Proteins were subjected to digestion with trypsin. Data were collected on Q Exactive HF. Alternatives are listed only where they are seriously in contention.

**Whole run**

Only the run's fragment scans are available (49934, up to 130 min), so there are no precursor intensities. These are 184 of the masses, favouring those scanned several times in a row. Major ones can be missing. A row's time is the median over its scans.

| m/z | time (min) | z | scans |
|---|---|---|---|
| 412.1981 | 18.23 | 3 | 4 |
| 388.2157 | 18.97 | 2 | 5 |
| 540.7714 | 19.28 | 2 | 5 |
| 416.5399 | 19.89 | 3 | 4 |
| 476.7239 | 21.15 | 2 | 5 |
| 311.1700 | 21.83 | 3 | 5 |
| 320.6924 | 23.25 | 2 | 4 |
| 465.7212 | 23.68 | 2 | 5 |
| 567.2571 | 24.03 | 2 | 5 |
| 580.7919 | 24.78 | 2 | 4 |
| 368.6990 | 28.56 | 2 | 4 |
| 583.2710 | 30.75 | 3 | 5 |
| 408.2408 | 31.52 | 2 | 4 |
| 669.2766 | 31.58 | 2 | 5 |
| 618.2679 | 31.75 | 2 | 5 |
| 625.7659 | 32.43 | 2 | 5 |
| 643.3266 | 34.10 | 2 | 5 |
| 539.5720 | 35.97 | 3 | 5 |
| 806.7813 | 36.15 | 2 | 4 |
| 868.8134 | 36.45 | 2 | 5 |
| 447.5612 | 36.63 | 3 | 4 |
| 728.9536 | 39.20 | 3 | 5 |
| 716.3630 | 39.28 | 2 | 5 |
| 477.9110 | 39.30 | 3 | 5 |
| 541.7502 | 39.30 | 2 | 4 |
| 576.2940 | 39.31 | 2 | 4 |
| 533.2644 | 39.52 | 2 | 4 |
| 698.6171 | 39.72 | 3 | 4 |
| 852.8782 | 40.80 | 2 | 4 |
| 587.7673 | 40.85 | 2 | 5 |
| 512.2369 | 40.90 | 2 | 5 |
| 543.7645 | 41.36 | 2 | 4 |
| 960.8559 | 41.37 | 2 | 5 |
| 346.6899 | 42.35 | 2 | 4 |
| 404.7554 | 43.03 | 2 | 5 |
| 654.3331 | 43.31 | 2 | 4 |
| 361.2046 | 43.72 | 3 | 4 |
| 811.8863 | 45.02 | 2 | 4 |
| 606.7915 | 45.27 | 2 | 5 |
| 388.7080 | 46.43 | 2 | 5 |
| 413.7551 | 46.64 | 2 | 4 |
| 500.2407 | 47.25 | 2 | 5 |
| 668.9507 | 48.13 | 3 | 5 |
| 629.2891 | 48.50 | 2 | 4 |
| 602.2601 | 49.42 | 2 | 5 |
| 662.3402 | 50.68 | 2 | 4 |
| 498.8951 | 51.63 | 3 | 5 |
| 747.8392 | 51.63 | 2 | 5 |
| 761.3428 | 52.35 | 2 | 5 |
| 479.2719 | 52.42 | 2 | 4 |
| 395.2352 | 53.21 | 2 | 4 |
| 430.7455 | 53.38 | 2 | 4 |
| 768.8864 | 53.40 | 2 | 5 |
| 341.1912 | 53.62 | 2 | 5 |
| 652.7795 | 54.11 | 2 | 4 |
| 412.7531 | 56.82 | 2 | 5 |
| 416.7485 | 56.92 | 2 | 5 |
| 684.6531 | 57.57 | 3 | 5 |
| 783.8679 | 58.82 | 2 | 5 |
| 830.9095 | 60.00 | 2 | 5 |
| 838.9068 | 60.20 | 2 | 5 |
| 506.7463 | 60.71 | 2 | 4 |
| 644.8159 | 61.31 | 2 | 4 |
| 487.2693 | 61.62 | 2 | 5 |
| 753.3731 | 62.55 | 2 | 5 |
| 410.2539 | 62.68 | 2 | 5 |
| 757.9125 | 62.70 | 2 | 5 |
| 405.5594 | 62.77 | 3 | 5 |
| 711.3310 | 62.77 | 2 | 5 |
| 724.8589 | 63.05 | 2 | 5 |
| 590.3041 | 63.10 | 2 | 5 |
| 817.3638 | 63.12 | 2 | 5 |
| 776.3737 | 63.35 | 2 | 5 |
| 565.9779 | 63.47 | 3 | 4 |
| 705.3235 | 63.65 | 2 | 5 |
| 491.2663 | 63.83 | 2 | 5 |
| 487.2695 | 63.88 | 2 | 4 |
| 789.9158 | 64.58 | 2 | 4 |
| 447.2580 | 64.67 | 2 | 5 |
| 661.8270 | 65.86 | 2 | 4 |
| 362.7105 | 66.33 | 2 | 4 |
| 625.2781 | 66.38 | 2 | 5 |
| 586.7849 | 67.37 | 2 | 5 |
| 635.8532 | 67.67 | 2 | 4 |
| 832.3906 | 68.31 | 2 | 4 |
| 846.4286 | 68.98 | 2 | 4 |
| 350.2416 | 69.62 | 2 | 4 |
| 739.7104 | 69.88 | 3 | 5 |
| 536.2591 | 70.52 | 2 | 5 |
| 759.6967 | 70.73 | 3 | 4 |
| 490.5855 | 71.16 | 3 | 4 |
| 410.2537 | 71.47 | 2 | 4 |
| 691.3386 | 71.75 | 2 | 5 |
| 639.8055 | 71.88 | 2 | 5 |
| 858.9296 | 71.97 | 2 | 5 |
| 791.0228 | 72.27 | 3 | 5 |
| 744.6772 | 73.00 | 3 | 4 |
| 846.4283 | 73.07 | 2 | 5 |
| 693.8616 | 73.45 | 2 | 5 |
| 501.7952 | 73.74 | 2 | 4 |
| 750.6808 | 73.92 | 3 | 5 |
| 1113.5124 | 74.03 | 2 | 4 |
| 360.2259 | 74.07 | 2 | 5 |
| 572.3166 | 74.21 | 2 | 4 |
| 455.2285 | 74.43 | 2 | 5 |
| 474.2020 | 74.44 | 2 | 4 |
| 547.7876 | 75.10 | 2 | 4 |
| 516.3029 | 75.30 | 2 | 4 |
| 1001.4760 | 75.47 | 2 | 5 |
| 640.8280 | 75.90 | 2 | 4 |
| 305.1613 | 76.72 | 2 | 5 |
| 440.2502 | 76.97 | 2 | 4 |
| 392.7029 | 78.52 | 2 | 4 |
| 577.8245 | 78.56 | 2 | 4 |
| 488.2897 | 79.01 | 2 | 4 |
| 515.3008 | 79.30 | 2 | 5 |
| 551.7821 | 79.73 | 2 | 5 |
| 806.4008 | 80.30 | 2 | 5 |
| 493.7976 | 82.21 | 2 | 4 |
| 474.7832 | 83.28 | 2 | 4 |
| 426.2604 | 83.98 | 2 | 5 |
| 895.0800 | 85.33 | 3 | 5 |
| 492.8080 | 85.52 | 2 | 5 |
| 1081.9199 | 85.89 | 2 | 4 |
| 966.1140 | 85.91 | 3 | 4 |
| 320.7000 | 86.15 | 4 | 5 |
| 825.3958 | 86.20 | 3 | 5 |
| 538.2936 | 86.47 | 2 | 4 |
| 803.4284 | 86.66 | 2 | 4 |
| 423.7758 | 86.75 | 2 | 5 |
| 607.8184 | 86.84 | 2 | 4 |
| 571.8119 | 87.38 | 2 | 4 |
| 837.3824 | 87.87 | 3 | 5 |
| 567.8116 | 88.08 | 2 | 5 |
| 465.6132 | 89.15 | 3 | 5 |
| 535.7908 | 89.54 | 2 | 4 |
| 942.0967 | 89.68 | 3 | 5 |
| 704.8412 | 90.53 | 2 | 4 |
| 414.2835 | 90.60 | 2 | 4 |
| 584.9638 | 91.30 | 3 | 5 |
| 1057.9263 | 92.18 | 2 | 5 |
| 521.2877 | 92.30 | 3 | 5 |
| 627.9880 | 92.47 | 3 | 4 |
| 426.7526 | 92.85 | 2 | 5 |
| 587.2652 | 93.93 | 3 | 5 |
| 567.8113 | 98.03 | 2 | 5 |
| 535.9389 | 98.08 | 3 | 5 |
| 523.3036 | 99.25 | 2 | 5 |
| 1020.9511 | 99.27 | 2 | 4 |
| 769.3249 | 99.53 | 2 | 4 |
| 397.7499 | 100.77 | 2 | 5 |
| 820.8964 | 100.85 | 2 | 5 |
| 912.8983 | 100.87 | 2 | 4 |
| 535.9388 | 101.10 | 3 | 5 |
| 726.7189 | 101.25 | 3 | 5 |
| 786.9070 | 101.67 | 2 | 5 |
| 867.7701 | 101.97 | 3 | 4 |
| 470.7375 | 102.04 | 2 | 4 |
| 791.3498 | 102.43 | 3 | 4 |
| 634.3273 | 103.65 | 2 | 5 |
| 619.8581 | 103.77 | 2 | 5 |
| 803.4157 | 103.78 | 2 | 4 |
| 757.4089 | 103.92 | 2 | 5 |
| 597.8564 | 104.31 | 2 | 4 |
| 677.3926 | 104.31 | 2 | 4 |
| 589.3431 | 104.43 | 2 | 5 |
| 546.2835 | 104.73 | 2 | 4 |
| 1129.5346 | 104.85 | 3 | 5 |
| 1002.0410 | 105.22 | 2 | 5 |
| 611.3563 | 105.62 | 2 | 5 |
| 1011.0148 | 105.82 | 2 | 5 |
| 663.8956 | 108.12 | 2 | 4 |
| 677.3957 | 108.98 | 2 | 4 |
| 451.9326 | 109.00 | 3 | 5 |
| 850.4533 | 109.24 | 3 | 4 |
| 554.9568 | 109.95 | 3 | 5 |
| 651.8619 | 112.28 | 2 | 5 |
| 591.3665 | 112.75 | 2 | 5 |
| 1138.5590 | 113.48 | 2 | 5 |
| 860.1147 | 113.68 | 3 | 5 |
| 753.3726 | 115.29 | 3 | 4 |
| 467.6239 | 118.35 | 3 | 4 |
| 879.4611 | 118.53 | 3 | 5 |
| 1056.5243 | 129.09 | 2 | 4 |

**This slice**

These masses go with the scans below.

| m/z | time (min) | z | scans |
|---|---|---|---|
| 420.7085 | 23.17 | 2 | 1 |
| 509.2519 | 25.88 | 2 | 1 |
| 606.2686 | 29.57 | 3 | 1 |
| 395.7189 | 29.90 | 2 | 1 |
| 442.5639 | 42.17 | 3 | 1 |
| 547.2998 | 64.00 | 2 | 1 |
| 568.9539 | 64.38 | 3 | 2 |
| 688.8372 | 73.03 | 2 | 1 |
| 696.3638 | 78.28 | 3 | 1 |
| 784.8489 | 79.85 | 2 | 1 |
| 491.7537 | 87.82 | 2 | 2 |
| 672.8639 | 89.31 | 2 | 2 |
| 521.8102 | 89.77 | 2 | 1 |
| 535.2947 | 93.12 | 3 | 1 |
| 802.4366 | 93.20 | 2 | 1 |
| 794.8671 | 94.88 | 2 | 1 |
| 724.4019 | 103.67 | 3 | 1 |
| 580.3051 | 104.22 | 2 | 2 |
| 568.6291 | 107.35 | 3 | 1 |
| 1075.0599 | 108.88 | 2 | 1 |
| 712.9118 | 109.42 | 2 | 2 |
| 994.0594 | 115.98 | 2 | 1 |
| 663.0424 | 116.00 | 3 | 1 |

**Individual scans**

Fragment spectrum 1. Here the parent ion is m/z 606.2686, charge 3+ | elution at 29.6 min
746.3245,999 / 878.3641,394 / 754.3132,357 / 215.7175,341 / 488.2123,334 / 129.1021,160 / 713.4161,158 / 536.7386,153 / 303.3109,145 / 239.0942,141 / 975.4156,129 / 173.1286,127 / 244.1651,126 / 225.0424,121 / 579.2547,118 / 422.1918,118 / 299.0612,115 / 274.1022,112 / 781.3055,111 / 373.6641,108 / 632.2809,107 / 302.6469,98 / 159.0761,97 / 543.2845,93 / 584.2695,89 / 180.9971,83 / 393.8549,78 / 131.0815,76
Peptide candidates: no peptide assigned

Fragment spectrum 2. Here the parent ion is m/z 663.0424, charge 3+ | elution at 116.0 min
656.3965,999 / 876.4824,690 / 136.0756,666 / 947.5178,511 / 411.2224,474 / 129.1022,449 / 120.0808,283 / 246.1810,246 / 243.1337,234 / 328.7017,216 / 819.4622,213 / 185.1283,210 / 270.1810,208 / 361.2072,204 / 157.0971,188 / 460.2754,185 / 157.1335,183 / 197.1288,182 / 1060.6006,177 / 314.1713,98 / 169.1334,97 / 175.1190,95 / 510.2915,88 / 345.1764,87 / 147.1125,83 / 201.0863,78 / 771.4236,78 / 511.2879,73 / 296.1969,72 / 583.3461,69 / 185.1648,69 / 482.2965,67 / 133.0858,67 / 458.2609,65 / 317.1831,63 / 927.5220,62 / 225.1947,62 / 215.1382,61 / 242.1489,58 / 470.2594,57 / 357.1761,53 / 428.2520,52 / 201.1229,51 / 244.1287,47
Peptide candidates:
- GVIEALTSGVLAGYPVVDVK 99%
Assigned peaks:
ion	m/z
a2	129.1022
immonium Y	136.0756
y1	147.1125
b2	157.0971
AL-CO internal	157.1335
PV-CO internal	169.1334
AL internal	185.1283
PV internal	197.1288
EA internal	201.0863
LT internal	215.1382
LAG internal	242.1489
IE internal	243.1337
SGV internal	244.1287
y2	246.1810
b3	270.1810
PVV internal	296.1969
IEA internal	314.1713
y6²⁺	328.7017
TSGV internal	345.1764
y3	361.2072
PVVD internal	411.2224
y4	460.2754
b5	470.2594
PVVDV internal	510.2915
b6	583.3461
y6	656.3965
b8	771.4236
y7	819.4622
y8	876.4824
y9	947.5178
y10	1060.6006

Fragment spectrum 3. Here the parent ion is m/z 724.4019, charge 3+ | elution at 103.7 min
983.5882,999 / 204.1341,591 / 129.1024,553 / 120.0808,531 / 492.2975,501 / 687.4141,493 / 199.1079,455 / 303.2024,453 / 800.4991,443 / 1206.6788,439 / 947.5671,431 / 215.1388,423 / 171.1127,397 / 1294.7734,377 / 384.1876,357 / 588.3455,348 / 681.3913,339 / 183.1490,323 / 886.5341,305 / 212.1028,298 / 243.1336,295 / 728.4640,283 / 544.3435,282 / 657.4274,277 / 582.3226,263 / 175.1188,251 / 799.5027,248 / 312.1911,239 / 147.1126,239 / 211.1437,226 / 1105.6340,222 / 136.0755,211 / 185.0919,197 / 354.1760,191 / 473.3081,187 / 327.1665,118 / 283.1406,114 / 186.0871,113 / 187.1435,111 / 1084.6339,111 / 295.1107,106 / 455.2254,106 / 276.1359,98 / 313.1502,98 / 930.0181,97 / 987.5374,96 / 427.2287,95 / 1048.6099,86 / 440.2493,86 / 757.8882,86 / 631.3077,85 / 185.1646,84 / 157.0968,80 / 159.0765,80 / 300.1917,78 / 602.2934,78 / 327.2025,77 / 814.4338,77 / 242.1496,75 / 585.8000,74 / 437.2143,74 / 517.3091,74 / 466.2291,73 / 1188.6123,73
Peptide candidates:
- TPNAAFM[Oxidation]KPLTPSAALAAVVGK 99%
Assigned peaks:
ion	m/z
immonium F	120.0808
y1-H2O	129.1024
y1	147.1126
VG internal	157.0968
SA internal	159.0765
a2	171.1127
PL-CO internal	183.1490
PS internal	185.0919
NA internal	186.0871
LT-CO internal	187.1435
b2	199.1079
y2	204.1341
PL internal	211.1437
PN internal	212.1028
LT internal	215.1388
AAV internal	242.1496
M[Oxidation]K internal	276.1359
PNA internal	283.1406
FM[Oxidation] internal	295.1107
y3	303.2024
PLT internal	312.1911
b3	313.1502
PSAA internal	327.1665
AALA internal	327.2025
PNAA internal	354.1760
b4	384.1876
a5	427.2287
b5-H2O	437.2143
PSAAL internal	440.2493
b5	455.2254
y5	473.3081
y11²⁺	492.2975
y6	544.3435
b11-H2O²⁺	585.8000
b6	602.2934
y7	657.4274
y8	728.4640
b15²⁺	757.8882
y9	799.5027
b16²⁺	814.4338
y10	886.5341
y19²⁺	930.0181
y11	983.5882
y12	1084.6339
b11	1188.6123
y14	1294.7734
Probably co-isolated: IETGTFLVAAAISR (2+), giving y1 175.1188, b2 243.1336, y5 517.3091, y6 588.3455, y7 687.4141, y8 800.4991, y9 947.5671, y10 1048.6099, y11 1105.6340, y12 1206.6788

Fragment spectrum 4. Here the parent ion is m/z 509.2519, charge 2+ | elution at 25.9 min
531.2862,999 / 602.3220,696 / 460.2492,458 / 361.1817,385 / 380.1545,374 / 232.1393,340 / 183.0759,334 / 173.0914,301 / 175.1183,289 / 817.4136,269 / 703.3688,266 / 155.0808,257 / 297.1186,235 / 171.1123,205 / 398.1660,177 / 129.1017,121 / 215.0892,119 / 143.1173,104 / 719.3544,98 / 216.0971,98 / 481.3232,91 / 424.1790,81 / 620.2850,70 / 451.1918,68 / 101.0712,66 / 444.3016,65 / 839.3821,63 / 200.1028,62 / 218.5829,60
Peptide candidates:
- EANTAAVEGR 99%
Assigned peaks:
ion	m/z
AV-CO internal	143.1173
AV internal	171.1123
a2	173.0914
y1	175.1183
b2-H2O	183.0759
NT internal	216.0971
y2	232.1393
b3-H2O	297.1186
y3	361.1817
b4-H2O	398.1660
y4	460.2492
y5	531.2862
y6	602.3220
y7	703.3688
y8	817.4136

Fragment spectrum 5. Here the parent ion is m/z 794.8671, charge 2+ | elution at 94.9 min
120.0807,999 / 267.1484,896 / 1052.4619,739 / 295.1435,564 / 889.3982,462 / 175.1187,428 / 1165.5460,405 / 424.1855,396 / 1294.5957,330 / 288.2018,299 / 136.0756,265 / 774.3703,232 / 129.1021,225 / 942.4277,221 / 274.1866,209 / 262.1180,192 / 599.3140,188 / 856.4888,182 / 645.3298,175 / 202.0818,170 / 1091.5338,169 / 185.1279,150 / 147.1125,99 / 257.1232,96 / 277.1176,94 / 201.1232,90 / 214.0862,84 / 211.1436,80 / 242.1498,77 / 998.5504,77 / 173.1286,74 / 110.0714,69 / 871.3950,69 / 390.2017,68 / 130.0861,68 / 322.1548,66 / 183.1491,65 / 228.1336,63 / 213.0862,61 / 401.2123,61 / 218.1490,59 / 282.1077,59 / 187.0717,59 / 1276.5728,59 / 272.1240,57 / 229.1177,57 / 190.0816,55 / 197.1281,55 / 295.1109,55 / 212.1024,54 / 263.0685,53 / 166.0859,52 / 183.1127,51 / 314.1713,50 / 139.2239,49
Peptide candidates:
- FFELYDENNELR 99%
Assigned peaks:
ion	m/z
immonium F	120.0807
immonium Y	136.0756
y1	175.1187
a2	267.1484
FE internal	277.1176
y2	288.2018
b2	295.1435
FEL internal	390.2017
b3	424.1855
y5	645.3298
y6	774.3703
y7-H2O	871.3950
y7	889.3982
y8	1052.4619
y9	1165.5460
y10-H2O	1276.5728
y10	1294.5957

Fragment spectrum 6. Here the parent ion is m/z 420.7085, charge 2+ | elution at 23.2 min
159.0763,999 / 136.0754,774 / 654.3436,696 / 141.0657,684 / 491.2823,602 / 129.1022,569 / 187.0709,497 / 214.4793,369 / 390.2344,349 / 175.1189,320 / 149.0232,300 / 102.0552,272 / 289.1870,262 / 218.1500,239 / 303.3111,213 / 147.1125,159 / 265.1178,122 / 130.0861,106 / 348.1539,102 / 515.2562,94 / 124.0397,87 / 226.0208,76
Peptide candidates:
- GEYTTAAK 99%
Assigned peaks:
ion	m/z
immonium E	102.0552
y1-H2O	129.1022
y1-NH3	130.0861
immonium Y	136.0754
y1	147.1125
a2	159.0763
b2	187.0709
y2	218.1500
YT internal	265.1178
y3	289.1870
y4	390.2344
y5	491.2823
y6	654.3436

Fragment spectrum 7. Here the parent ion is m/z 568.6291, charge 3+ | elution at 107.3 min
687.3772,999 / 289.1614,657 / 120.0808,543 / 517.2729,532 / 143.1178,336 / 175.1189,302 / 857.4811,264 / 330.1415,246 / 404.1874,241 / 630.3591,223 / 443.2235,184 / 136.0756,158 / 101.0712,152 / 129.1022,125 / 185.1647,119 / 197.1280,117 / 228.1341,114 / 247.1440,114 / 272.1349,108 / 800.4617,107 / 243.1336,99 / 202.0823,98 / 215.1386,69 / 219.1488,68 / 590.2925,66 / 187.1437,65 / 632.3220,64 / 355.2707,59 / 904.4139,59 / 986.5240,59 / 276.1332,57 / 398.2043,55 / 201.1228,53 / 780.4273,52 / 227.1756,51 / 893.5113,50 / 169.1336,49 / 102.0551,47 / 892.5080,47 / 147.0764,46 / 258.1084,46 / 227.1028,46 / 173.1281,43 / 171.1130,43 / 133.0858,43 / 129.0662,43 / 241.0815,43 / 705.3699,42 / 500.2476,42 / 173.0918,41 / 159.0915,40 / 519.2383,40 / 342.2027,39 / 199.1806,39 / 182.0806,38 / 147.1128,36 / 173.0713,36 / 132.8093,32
Peptide candidates:
- SNQLFQEGLGLLDNR 99%
Assigned peaks:
ion	m/z
immonium Q	101.0712
immonium E	102.0551
immonium F	120.0808
GL-CO internal	143.1178
GL internal	171.1130
y1	175.1189
LL-CO internal	199.1806
b2	202.0823
LL internal	227.1756
GLG internal	228.1341
QE internal	258.1084
y2-NH3	272.1349
FQ internal	276.1332
y2	289.1614
b3	330.1415
LLD internal	342.2027
y3	404.1874
b4	443.2235
y4-NH3	500.2476
y4	517.2729
b5	590.2925
y5	630.3591
y6	687.3772
y7	800.4617
y8	857.4811
b8	904.4139
y9	986.5240

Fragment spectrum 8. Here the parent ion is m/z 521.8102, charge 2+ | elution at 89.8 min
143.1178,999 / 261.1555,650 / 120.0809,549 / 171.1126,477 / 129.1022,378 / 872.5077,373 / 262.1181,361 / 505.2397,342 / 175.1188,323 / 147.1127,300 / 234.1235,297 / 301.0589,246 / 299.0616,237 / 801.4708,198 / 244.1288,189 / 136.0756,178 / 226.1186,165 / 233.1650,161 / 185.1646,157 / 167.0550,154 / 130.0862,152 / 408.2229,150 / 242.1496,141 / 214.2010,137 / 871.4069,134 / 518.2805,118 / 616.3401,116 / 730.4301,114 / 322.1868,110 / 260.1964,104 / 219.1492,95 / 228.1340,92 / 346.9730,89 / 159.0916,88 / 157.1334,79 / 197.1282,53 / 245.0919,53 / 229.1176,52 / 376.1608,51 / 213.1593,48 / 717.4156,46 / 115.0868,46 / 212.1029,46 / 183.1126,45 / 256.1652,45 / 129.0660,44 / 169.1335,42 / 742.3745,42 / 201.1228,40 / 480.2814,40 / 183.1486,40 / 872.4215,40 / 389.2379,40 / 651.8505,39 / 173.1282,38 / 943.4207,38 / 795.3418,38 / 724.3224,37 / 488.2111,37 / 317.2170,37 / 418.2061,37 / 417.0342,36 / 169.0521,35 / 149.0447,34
Peptide candidates:
- AVAALVEELK 99%
Assigned peaks:
ion	m/z
y1-H2O	129.1022
y1-NH3	130.0862
a2	143.1178
y1	147.1127
b2	171.1126
b3	242.1496
AAL internal	256.1652
y2	260.1964
y3	389.2379
y4	518.2805
y6	730.4301
y7	801.4708
y8	872.5077

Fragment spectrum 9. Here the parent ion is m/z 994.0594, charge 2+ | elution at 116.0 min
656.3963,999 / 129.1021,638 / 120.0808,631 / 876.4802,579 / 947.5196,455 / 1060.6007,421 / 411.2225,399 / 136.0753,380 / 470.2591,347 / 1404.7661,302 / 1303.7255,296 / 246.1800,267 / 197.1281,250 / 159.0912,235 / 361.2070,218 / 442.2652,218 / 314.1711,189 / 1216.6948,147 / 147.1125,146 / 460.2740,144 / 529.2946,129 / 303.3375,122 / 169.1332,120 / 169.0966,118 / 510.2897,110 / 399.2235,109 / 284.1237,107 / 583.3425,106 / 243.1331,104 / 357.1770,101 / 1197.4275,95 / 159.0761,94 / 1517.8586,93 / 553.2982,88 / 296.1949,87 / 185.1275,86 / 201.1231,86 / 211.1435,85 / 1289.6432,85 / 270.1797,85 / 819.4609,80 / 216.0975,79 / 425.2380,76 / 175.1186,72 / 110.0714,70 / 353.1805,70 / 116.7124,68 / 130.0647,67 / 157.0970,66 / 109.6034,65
Same neutral mass as scan 2, in a different charge state and at about the same time. The peaks in common include scan 2's y2, y3, y4, y6, y7, y8, y9 and y10.
Peptide candidates:
- GVIEALTSGVLAGYPVVDVK 99%
Assigned peaks:
ion	m/z
a2	129.1021
immonium Y	136.0753
y1	147.1125
b2	157.0970
PV-CO internal	169.1332
AL internal	185.1275
PV internal	197.1281
IE internal	243.1331
y2	246.1800
b3	270.1797
PVV internal	296.1949
IEA internal	314.1711
y3	361.2070
b4	399.2235
PVVD internal	411.2225
y4-H2O	442.2652
y4	460.2740
b5	470.2591
PVVDV internal	510.2897
b6	583.3425
y6	656.3963
y7	819.4609
y8	876.4802
y9	947.5196
y10	1060.6007
y12	1216.6948
y13	1303.7255
y14	1404.7661
y15	1517.8586

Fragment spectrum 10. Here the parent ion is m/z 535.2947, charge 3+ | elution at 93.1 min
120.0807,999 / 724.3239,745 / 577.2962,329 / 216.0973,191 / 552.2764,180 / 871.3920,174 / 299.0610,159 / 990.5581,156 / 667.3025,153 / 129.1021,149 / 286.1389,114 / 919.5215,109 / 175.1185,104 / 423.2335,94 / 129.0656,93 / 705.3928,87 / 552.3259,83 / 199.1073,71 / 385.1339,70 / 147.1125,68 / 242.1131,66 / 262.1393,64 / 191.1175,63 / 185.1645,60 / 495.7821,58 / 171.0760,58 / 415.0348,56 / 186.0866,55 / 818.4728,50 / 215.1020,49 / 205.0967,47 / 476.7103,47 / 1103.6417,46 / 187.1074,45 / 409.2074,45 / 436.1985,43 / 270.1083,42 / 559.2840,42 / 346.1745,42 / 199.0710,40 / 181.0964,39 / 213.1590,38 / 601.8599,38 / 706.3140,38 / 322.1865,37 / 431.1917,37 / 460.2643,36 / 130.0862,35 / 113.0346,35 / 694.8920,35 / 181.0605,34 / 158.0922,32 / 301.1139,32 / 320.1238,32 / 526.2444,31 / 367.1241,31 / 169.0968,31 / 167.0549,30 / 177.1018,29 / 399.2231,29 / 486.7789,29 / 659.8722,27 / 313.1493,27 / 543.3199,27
Peptide candidates:
- TNADVLATLKPAFDK 99%
Assigned peaks:
ion	m/z
immonium F	120.0807
y1-H2O	129.1021
y1-NH3	130.0862
y1	147.1125
NA-CO internal	158.0922
PA internal	169.0968
VL-CO internal	185.1645
NA internal	186.0866
DV-CO internal	187.1074
b2-NH3	199.0710
VL internal	213.1590
DV internal	215.1020
b2	216.0973
y2	262.1393
b3-NH3	270.1083
ADV internal	286.1389
NAD internal	301.1139
b4-NH3	385.1339
ADVL internal	399.2231
y3	409.2074
PAFD internal	431.1917
y8²⁺	460.2643
y9-H2O²⁺	486.7789
y9²⁺	495.7821
y10-H2O²⁺	543.3199
y10²⁺	552.3259
y5-H2O	559.2840
y5	577.2962
y11²⁺	601.8599
y13²⁺	694.8920
y6	705.3928
y7	818.4728
y8	919.5215
y9	990.5581
y10	1103.6417

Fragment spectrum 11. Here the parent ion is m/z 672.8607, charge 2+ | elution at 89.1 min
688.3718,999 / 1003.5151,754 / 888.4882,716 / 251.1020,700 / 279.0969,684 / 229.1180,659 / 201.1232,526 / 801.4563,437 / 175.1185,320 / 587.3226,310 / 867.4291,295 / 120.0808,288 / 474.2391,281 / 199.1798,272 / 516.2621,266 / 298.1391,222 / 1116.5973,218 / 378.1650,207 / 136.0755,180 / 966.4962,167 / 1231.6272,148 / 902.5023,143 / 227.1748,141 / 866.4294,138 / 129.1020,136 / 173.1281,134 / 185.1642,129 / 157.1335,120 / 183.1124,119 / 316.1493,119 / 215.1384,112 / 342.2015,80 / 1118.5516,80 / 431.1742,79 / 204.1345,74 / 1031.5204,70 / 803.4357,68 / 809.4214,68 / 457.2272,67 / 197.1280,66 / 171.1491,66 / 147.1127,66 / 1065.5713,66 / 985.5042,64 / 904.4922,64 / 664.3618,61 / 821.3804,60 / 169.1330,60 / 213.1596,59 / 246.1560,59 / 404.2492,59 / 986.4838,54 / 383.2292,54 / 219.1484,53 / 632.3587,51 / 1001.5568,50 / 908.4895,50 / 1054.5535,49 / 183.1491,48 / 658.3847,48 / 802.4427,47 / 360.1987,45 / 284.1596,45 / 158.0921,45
Peptide candidates:
- LDIDSLTINNAR 99%
Assigned peaks:
ion	m/z
y1-NH3	158.0921
y1	175.1185
LT-H2O internal	197.1280
a2	201.1232
LT internal	215.1384
b2	229.1180
y2	246.1560
IDS-H2O internal	298.1391
IDS internal	316.1493
b3	342.2015
y3	360.1987
DIDS internal	431.1742
b4	457.2272
y4	474.2391
y5	587.3226
y6	688.3718
y7	801.4563
y8	888.4882
y9-NH3	986.4838
y9	1003.5151
y10	1116.5973
y11	1231.6272

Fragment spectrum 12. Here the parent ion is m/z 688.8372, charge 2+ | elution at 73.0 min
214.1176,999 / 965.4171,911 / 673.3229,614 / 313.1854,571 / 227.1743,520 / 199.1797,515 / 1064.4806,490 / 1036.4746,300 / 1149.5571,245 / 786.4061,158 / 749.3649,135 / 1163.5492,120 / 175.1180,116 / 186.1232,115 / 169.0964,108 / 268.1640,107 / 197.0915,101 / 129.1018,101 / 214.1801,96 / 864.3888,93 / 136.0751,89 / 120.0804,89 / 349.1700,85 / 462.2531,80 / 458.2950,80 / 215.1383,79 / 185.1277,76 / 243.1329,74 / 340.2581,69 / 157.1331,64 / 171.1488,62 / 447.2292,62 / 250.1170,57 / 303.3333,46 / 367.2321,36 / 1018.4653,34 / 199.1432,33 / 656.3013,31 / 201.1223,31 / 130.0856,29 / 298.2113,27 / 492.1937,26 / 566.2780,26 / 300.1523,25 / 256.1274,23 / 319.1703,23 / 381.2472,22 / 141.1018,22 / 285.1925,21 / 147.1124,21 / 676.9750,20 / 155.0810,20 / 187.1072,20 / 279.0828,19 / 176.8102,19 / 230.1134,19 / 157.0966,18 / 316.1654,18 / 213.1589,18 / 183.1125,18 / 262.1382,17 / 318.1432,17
Peptide candidates: no confident match
Several fragments fit a peptide of similar m/z: ILIATDGTELSDK (2+), giving y1 147.1124, b2 227.1743, y2 262.1382, b3 340.2581, y3 349.1700, y4 462.2531, y7 749.3649, y8 864.3888, y10 1036.4746, y11 1149.5571

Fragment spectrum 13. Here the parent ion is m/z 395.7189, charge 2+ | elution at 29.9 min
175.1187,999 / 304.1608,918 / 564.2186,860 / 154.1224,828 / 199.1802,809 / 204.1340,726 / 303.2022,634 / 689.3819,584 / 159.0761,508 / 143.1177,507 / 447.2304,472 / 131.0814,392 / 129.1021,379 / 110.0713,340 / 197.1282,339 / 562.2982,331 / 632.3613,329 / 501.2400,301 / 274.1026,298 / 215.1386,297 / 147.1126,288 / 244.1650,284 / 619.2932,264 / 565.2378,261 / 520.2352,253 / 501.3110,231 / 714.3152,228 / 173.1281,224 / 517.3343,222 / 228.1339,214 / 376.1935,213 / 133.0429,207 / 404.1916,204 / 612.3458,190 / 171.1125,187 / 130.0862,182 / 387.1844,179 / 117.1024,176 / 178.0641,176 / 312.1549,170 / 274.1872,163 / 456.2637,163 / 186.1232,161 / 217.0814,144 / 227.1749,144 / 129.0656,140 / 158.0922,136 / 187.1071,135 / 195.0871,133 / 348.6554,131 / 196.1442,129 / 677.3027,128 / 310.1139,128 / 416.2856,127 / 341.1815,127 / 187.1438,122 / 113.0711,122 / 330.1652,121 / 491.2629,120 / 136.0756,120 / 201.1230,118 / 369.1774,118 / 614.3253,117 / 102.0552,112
Peptide candidates:
- TGDTIVGK 99%
Assigned peaks:
ion	m/z
y1-H2O	129.1021
y1-NH3	130.0862
a2	131.0814
y1	147.1126
b2	159.0761
y2-H2O	186.1232
y2-NH3	187.1071
y2	204.1340
b3	274.1026
y3	303.2022
DTI-H2O internal	312.1549
DTI internal	330.1652
GDTI internal	387.1844
y4	416.2856
y5	517.3343
y6	632.3613
y7	689.3819

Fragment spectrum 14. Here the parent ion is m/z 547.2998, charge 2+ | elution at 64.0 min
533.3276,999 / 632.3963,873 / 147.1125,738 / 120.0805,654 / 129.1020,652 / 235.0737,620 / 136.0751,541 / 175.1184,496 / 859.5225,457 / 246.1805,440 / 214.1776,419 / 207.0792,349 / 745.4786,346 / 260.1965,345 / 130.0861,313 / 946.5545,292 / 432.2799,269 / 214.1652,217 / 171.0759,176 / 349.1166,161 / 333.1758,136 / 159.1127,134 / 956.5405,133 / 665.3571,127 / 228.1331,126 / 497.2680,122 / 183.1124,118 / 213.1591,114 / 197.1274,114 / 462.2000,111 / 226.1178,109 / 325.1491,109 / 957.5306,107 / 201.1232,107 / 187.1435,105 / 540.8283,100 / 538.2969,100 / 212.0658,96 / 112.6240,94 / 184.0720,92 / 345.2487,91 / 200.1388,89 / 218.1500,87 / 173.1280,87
Peptide candidates:
- M[Oxidation]SNLVTSVVK 99%
Assigned peaks:
ion	m/z
y1-H2O	129.1020
y1-NH3	130.0861
y1	147.1125
b2-CH4SO	171.0759
VT-CO internal	173.1280
VT-H2O internal	183.1124
NL-CO internal	200.1388
VT internal	201.1232
a2	207.0792
LV internal	213.1591
NL internal	228.1331
b2	235.0737
y2	246.1805
y3	345.2487
b3	349.1166
y4	432.2799
b4	462.2000
b5-CH4SO	497.2680
y5	533.3276
precursor-H2O²⁺	538.2969
y6	632.3963
y7	745.4786
y8	859.5225
y9	946.5545

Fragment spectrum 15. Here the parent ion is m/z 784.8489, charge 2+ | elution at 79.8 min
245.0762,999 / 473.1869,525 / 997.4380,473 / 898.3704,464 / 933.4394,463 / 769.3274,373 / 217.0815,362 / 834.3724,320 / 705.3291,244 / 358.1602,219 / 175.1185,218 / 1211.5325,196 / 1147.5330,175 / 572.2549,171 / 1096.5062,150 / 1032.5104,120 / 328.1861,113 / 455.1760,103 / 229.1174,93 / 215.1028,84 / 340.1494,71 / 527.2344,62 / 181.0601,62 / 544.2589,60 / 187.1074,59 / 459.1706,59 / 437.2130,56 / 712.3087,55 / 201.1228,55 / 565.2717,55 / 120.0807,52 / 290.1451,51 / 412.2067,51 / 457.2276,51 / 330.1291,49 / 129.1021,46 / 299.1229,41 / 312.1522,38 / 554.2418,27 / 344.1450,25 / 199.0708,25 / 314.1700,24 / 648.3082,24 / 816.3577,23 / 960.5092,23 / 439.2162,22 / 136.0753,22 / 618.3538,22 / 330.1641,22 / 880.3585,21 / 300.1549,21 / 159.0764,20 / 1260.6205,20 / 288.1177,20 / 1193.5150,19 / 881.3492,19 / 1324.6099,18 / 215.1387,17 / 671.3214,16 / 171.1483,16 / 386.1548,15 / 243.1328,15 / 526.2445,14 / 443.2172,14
Peptide candidates:
- DELDVVEGM[Oxidation]QFDR 99%
Assigned peaks:
ion	m/z
immonium F	120.0807
y1	175.1185
DV-CO internal	187.1074
LD-CO internal	201.1228
DV internal	215.1028
EL-CO internal	215.1387
a2	217.0815
LD internal	229.1174
EL internal	243.1328
b2	245.0762
y2	290.1451
DVV internal	314.1700
LDV internal	328.1861
a3	330.1641
b3-H2O	340.1494
b3	358.1602
y3	437.2130
b4-H2O	455.1760
ELDV internal	457.2276
b4	473.1869
a5	544.2589
b5-H2O	554.2418
y4	565.2717
b5	572.2549
y5-CH4SO	648.3082
b6	671.3214
y6-CH4SO	705.3291
y5	712.3087
y6	769.3274
y7-CH4SO	834.3724
y7-H2O	880.3585
y7-NH3	881.3492
y7	898.3704
y8-CH4SO	933.4394
y8	997.4380
y9-CH4SO	1032.5104
y9	1096.5062
y10-CH4SO	1147.5330
y10-H2O	1193.5150
y10	1211.5325
y11-CH4SO	1260.6205
y11	1324.6099

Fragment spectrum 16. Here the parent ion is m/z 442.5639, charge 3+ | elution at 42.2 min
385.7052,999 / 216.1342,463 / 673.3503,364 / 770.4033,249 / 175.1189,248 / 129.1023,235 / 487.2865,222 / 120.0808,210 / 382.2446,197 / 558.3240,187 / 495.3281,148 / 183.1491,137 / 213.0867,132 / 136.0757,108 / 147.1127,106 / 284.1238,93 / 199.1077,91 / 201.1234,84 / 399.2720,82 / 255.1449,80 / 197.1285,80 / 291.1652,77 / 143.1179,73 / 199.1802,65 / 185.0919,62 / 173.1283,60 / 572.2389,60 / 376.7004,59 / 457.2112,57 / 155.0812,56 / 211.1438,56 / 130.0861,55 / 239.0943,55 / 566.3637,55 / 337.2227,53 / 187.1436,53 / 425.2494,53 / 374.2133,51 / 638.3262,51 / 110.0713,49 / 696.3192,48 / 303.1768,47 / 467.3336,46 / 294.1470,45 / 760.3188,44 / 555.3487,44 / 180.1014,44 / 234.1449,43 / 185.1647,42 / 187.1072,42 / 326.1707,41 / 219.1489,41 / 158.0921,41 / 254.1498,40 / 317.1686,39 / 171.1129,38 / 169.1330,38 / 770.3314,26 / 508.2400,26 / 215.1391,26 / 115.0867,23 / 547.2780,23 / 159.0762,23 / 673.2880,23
Peptide candidates:
- KGPVIASTDYM[Oxidation]K 90%
Assigned peaks:
ion	m/z
y1-H2O	129.1023
y1-NH3	130.0861
immonium Y	136.0757
y1	147.1127
y2	294.1470
b4	382.2446
y3	457.2112
a5	467.3336
b5	495.3281
y4-CH4SO	508.2400
b6	566.3637
y4	572.2389
y5	673.2880
y6-CH4SO	696.3192
y6	760.3188

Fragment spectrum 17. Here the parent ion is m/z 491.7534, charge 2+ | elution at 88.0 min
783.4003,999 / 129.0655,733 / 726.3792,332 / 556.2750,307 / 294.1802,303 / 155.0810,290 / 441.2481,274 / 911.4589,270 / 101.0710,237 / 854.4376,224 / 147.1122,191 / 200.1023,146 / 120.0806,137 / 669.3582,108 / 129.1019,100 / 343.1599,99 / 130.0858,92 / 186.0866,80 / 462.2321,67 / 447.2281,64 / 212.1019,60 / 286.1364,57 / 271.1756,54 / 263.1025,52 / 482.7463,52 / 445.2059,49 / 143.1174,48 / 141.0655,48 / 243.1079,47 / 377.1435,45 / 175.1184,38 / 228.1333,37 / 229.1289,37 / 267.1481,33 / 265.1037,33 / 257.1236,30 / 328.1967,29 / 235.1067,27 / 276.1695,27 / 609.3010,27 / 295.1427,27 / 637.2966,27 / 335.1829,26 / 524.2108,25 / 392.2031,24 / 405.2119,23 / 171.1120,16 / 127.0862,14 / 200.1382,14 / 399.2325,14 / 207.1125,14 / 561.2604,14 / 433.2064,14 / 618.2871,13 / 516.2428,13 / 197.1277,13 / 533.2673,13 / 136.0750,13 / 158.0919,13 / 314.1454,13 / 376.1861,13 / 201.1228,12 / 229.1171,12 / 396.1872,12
Peptide candidates:
- AGAGGIDFFK 99%
Assigned peaks:
ion	m/z
a2	101.0710
immonium F	120.0806
b2	129.0655
y1-H2O	129.1019
y1-NH3	130.0858
GI-CO internal	143.1174
y1	147.1122
GI internal	171.1120
GAG internal	186.0866
b3	200.1023
ID-CO internal	201.1228
GGI internal	228.1333
ID internal	229.1171
a4	229.1289
DF-CO internal	235.1067
GAGG internal	243.1079
b4	257.1236
DF internal	263.1025
FF-CO internal	267.1481
y2-H2O	276.1695
GID internal	286.1364
y2	294.1802
FF internal	295.1427
b5	314.1454
y5²⁺	335.1829
GGID internal	343.1599
IDF internal	376.1861
y7²⁺	392.2031
GIDF internal	433.2064
y3	441.2481
y9-H2O²⁺	447.2281
precursor-H2O²⁺	482.7463
y4	556.2750
y5	669.3582
y6	726.3792
y7	783.4003
y8	854.4376
y9	911.4589

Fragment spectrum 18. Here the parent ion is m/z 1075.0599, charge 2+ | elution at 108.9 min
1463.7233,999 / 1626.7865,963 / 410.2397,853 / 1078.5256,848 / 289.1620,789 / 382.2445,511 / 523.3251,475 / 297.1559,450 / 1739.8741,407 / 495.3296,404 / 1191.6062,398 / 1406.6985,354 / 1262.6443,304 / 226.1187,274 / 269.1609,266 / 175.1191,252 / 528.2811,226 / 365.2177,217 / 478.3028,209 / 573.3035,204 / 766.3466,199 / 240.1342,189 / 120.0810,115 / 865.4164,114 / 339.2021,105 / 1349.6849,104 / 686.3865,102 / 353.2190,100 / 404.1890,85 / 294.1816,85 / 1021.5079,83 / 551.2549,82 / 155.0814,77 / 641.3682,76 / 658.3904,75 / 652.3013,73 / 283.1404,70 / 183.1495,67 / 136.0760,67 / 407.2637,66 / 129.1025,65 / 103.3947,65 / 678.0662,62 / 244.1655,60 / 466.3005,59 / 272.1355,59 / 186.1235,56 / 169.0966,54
Peptide candidates:
- GPAALLYGGSAIGGVVNTFDNR 99%
Assigned peaks:
ion	m/z
immonium F	120.0810
immonium Y	136.0760
b2	155.0814
PA internal	169.0966
y1	175.1191
b3	226.1187
PAA internal	240.1342
a4	269.1609
y2-NH3	272.1355
y2	289.1620
b4	297.1559
PAAL internal	353.2190
a5	382.2445
y3	404.1890
b5	410.2397
PAALL internal	466.3005
a6	495.3296
b6	523.3251
y4	551.2549
y5	652.3013
a7	658.3904
b7	686.3865
y6	766.3466
y7	865.4164
y9	1021.5079
y10	1078.5256
y11	1191.6062
y12	1262.6443
y13	1349.6849
y14	1406.6985
y15	1463.7233
y16	1626.7865
y17	1739.8741

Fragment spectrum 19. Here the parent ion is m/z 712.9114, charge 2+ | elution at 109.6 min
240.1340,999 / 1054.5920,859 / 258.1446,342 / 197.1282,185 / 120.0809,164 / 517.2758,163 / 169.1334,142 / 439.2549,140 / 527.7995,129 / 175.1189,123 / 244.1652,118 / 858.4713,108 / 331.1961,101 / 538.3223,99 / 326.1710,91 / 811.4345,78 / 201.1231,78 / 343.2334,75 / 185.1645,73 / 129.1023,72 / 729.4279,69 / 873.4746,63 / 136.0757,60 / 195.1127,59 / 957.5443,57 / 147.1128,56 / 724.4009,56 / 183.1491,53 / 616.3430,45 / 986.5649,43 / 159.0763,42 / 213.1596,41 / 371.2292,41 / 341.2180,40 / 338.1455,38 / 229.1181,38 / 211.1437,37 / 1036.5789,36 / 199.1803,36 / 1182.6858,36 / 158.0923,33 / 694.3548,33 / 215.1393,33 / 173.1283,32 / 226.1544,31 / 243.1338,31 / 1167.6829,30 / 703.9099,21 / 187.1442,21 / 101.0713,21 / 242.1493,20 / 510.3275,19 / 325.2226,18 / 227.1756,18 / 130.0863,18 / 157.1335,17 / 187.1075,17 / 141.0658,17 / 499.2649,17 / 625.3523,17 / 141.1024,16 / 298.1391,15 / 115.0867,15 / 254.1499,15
Peptide candidates:
- GTVIPVELVWSPK 99%
Assigned peaks:
ion	m/z
y1-H2O	129.1023
y1-NH3	130.0863
b2-H2O	141.0658
y1	147.1128
b2	159.0763
PV-CO internal	169.1334
TV-CO internal	173.1283
IP-CO internal	183.1491
VI-CO internal	185.1645
PV internal	197.1282
TV internal	201.1231
IP internal	211.1437
VI internal	213.1596
EL-CO internal	215.1393
y2-H2O	226.1544
VE internal	229.1181
b3-H2O	240.1340
EL internal	243.1338
y2	244.1652
b3	258.1446
PVE internal	326.1710
y3	331.1961
a4	343.2334
b4	371.2292
IPVE internal	439.2549
y4-H2O	499.2649
y4	517.2758
y9²⁺	527.7995
PVELV internal	538.3223
y5	616.3430
precursor-H2O²⁺	703.9099
PVELVW internal	724.4009
y6	729.4279
y7	858.4713
y8	957.5443
y9-H2O	1036.5789
y9	1054.5920
y10	1167.6829

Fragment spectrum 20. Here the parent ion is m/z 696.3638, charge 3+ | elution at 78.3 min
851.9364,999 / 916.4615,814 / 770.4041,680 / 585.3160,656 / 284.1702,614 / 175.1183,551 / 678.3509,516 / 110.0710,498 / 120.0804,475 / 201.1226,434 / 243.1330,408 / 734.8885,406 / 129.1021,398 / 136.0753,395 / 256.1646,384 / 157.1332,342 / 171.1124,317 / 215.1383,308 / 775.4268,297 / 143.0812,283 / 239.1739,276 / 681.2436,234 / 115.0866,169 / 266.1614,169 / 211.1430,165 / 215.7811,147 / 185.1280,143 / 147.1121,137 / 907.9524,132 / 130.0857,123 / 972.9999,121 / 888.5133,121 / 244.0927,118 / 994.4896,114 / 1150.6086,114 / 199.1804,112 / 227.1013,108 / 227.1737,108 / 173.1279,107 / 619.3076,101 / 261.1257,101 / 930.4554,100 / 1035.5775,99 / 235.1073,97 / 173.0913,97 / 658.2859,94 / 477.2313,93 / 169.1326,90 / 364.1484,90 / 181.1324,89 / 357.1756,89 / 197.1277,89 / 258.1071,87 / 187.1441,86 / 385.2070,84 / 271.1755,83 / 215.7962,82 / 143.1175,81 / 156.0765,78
Peptide candidates:
- AAIEYAIAN[Deamidated]DRDSVTLVHK 98%
Assigned peaks:
ion	m/z
immonium H	110.0710
a2	115.0866
y1-H2O	129.1021
y1-NH3	130.0857
immonium Y	136.0753
b2	143.0812
y1	147.1121
AI-CO internal	157.1332
VT-CO internal	173.1279
AI internal	185.1280
TL-CO internal	187.1441
TL-H2O internal	197.1277
VT internal	201.1226
TL internal	215.1383
YA internal	235.1073
IE internal	243.1330
b3	256.1646
y2-H2O	266.1614
y2	284.1702
EYA internal	364.1484
b4	385.2070
AIEY internal	477.2313
y10²⁺	585.3160
b6	619.3076
y12²⁺	678.3509
y13²⁺	734.8885
y14²⁺	770.4041
y15²⁺	851.9364
y16-NH3²⁺	907.9524
y16²⁺	916.4615
y17²⁺	972.9999

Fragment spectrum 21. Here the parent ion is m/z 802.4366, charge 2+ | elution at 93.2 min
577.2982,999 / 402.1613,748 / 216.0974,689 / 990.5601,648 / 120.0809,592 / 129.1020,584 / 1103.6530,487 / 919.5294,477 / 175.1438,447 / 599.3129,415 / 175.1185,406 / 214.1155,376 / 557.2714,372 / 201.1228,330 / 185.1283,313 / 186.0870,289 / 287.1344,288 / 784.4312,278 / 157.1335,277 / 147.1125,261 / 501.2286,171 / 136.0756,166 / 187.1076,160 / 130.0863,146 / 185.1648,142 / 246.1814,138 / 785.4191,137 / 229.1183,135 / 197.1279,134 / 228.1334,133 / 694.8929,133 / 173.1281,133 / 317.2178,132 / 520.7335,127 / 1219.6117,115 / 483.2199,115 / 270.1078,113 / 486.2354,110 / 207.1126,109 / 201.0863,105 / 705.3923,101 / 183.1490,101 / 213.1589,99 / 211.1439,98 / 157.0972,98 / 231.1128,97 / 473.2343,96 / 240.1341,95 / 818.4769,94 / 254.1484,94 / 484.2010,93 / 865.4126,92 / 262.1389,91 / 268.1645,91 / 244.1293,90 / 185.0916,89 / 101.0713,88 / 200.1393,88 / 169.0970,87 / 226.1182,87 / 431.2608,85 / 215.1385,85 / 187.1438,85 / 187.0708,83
The same neutral mass as scan 10, in a different charge state and at about the same time. Shared peaks include scan 10's y2, y5, y6, y7, y8, y9, y10 and y13²⁺.
Peptide candidates:
- TNADVLATLKPAFDK 99%
Assigned peaks:
ion	m/z
immonium F	120.0809
y1-H2O	129.1020
y1-NH3	130.0863
y1	147.1125
LA-CO internal	157.1335
PA internal	169.0970
LA internal	185.1283
VL-CO internal	185.1648
NA internal	186.0870
AD internal	187.0708
TL-CO internal	187.1438
TL-H2O internal	197.1279
VL internal	213.1589
TL internal	215.1385
b2	216.0974
y2-H2O	244.1293
y2	262.1389
b3-NH3	270.1078
b3	287.1344
b4	402.1613
a5	473.2343
b5-H2O	483.2199
b5-NH3	484.2010
b5	501.2286
y5	577.2982
y13²⁺	694.8929
y6	705.3923
y7	818.4769
y8	919.5294
y9	990.5601
y10	1103.6530

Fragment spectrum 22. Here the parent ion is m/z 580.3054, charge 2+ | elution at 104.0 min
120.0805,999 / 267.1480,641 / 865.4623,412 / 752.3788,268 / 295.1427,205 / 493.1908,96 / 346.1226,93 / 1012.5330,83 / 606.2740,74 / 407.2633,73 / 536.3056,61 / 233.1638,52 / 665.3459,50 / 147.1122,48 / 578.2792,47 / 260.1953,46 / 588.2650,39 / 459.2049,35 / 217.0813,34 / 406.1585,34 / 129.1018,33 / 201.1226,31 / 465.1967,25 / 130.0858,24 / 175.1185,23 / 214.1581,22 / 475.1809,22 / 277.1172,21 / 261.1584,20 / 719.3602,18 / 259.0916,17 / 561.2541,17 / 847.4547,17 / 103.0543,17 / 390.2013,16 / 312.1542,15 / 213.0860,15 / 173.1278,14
Peptide candidates:
- FFLSEEFIK 99%
Assigned peaks:
ion	m/z
immonium F	120.0805
y1-H2O	129.1018
y1-NH3	130.0858
y1	147.1122
LS-CO internal	173.1278
LS internal	201.1226
SE internal	217.0813
FL-CO internal	233.1638
EE internal	259.0916
y2	260.1953
FL internal	261.1584
a2	267.1480
EF internal	277.1172
b2	295.1427
SEE internal	346.1226
EFI internal	390.2013
EEF internal	406.1585
y3	407.2633
LSEE internal	459.2049
SEEF internal	493.1908
y4	536.3056
y5	665.3459
y6	752.3788
y7-H2O	847.4547
y7	865.4623
y8	1012.5330

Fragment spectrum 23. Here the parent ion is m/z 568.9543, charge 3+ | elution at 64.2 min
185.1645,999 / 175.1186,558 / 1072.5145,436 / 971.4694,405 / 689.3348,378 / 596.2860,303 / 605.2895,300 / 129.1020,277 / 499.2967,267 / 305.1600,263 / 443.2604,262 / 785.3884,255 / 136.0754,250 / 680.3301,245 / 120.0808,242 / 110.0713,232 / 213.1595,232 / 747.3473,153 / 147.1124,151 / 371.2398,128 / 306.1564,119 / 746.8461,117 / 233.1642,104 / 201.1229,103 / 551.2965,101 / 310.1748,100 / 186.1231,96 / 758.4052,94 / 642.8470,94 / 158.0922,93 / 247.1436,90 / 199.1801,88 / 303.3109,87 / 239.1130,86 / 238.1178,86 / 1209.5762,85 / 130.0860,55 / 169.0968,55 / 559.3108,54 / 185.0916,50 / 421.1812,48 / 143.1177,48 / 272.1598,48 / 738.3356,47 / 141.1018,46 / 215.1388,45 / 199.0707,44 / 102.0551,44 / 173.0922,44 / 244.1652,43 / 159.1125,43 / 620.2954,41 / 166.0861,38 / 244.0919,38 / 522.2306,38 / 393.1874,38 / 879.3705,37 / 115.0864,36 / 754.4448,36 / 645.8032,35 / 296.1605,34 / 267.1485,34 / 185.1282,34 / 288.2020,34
Peptide candidates:
- VIDPAHTWGNDQPVR 99%
Assigned peaks:
ion	m/z
immonium H	110.0713
PA-CO internal	141.1018
y1-NH3	158.0922
PA internal	169.0968
y1	175.1186
a2	185.1645
y3²⁺	186.1231
b2	213.1595
HT internal	239.1130
DQ internal	244.0919
PAH internal	306.1564
b3-H2O	310.1748
y3	371.2398
DPAH internal	421.1812
y4	499.2967
y10-H2O²⁺	596.2860
y10²⁺	605.2895
y12-H2O²⁺	680.3301
y12²⁺	689.3348
y13-NH3²⁺	738.3356
y13²⁺	746.8461
y13²⁺ M+1	747.3473
y7	785.3884
y8	971.4694
y9	1072.5145
y10	1209.5762

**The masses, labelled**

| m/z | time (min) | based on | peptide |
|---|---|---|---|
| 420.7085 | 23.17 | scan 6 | GEYTTAAK |
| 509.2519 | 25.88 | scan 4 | EANTAAVEGR |
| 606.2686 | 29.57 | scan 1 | unknown |
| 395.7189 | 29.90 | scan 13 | TGDTIVGK |
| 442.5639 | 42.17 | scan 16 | KGPVIASTDYM[Oxidation]K |
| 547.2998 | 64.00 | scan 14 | M[Oxidation]SNLVTSVVK |
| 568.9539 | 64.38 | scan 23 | VIDPAHTWGNDQPVR |
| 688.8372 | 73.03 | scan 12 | unknown |
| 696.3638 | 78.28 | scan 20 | AAIEYAIAN[Deamidated]DRDSVTLVHK |
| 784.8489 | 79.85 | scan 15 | DELDVVEGM[Oxidation]QFDR |
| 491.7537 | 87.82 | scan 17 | AGAGGIDFFK |
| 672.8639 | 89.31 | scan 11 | LDIDSLTINNAR |
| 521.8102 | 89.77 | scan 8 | AVAALVEELK |
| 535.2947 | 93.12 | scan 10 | TNADVLATLKPAFDK |
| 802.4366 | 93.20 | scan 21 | TNADVLATLKPAFDK |
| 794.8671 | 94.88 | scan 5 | FFELYDENNELR |
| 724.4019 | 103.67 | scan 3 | TPNAAFM[Oxidation]KPLTPSAALAAVVGK |
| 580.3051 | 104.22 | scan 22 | FFLSEEFIK |
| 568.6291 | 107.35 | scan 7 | SNQLFQEGLGLLDNR |
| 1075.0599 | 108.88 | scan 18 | GPAALLYGGSAIGGVVNTFDNR |
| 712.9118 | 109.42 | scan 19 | GTVIPVELVWSPK |
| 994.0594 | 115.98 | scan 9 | GVIEALTSGVLAGYPVVDVK |
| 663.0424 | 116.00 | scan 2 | GVIEALTSGVLAGYPVVDVK |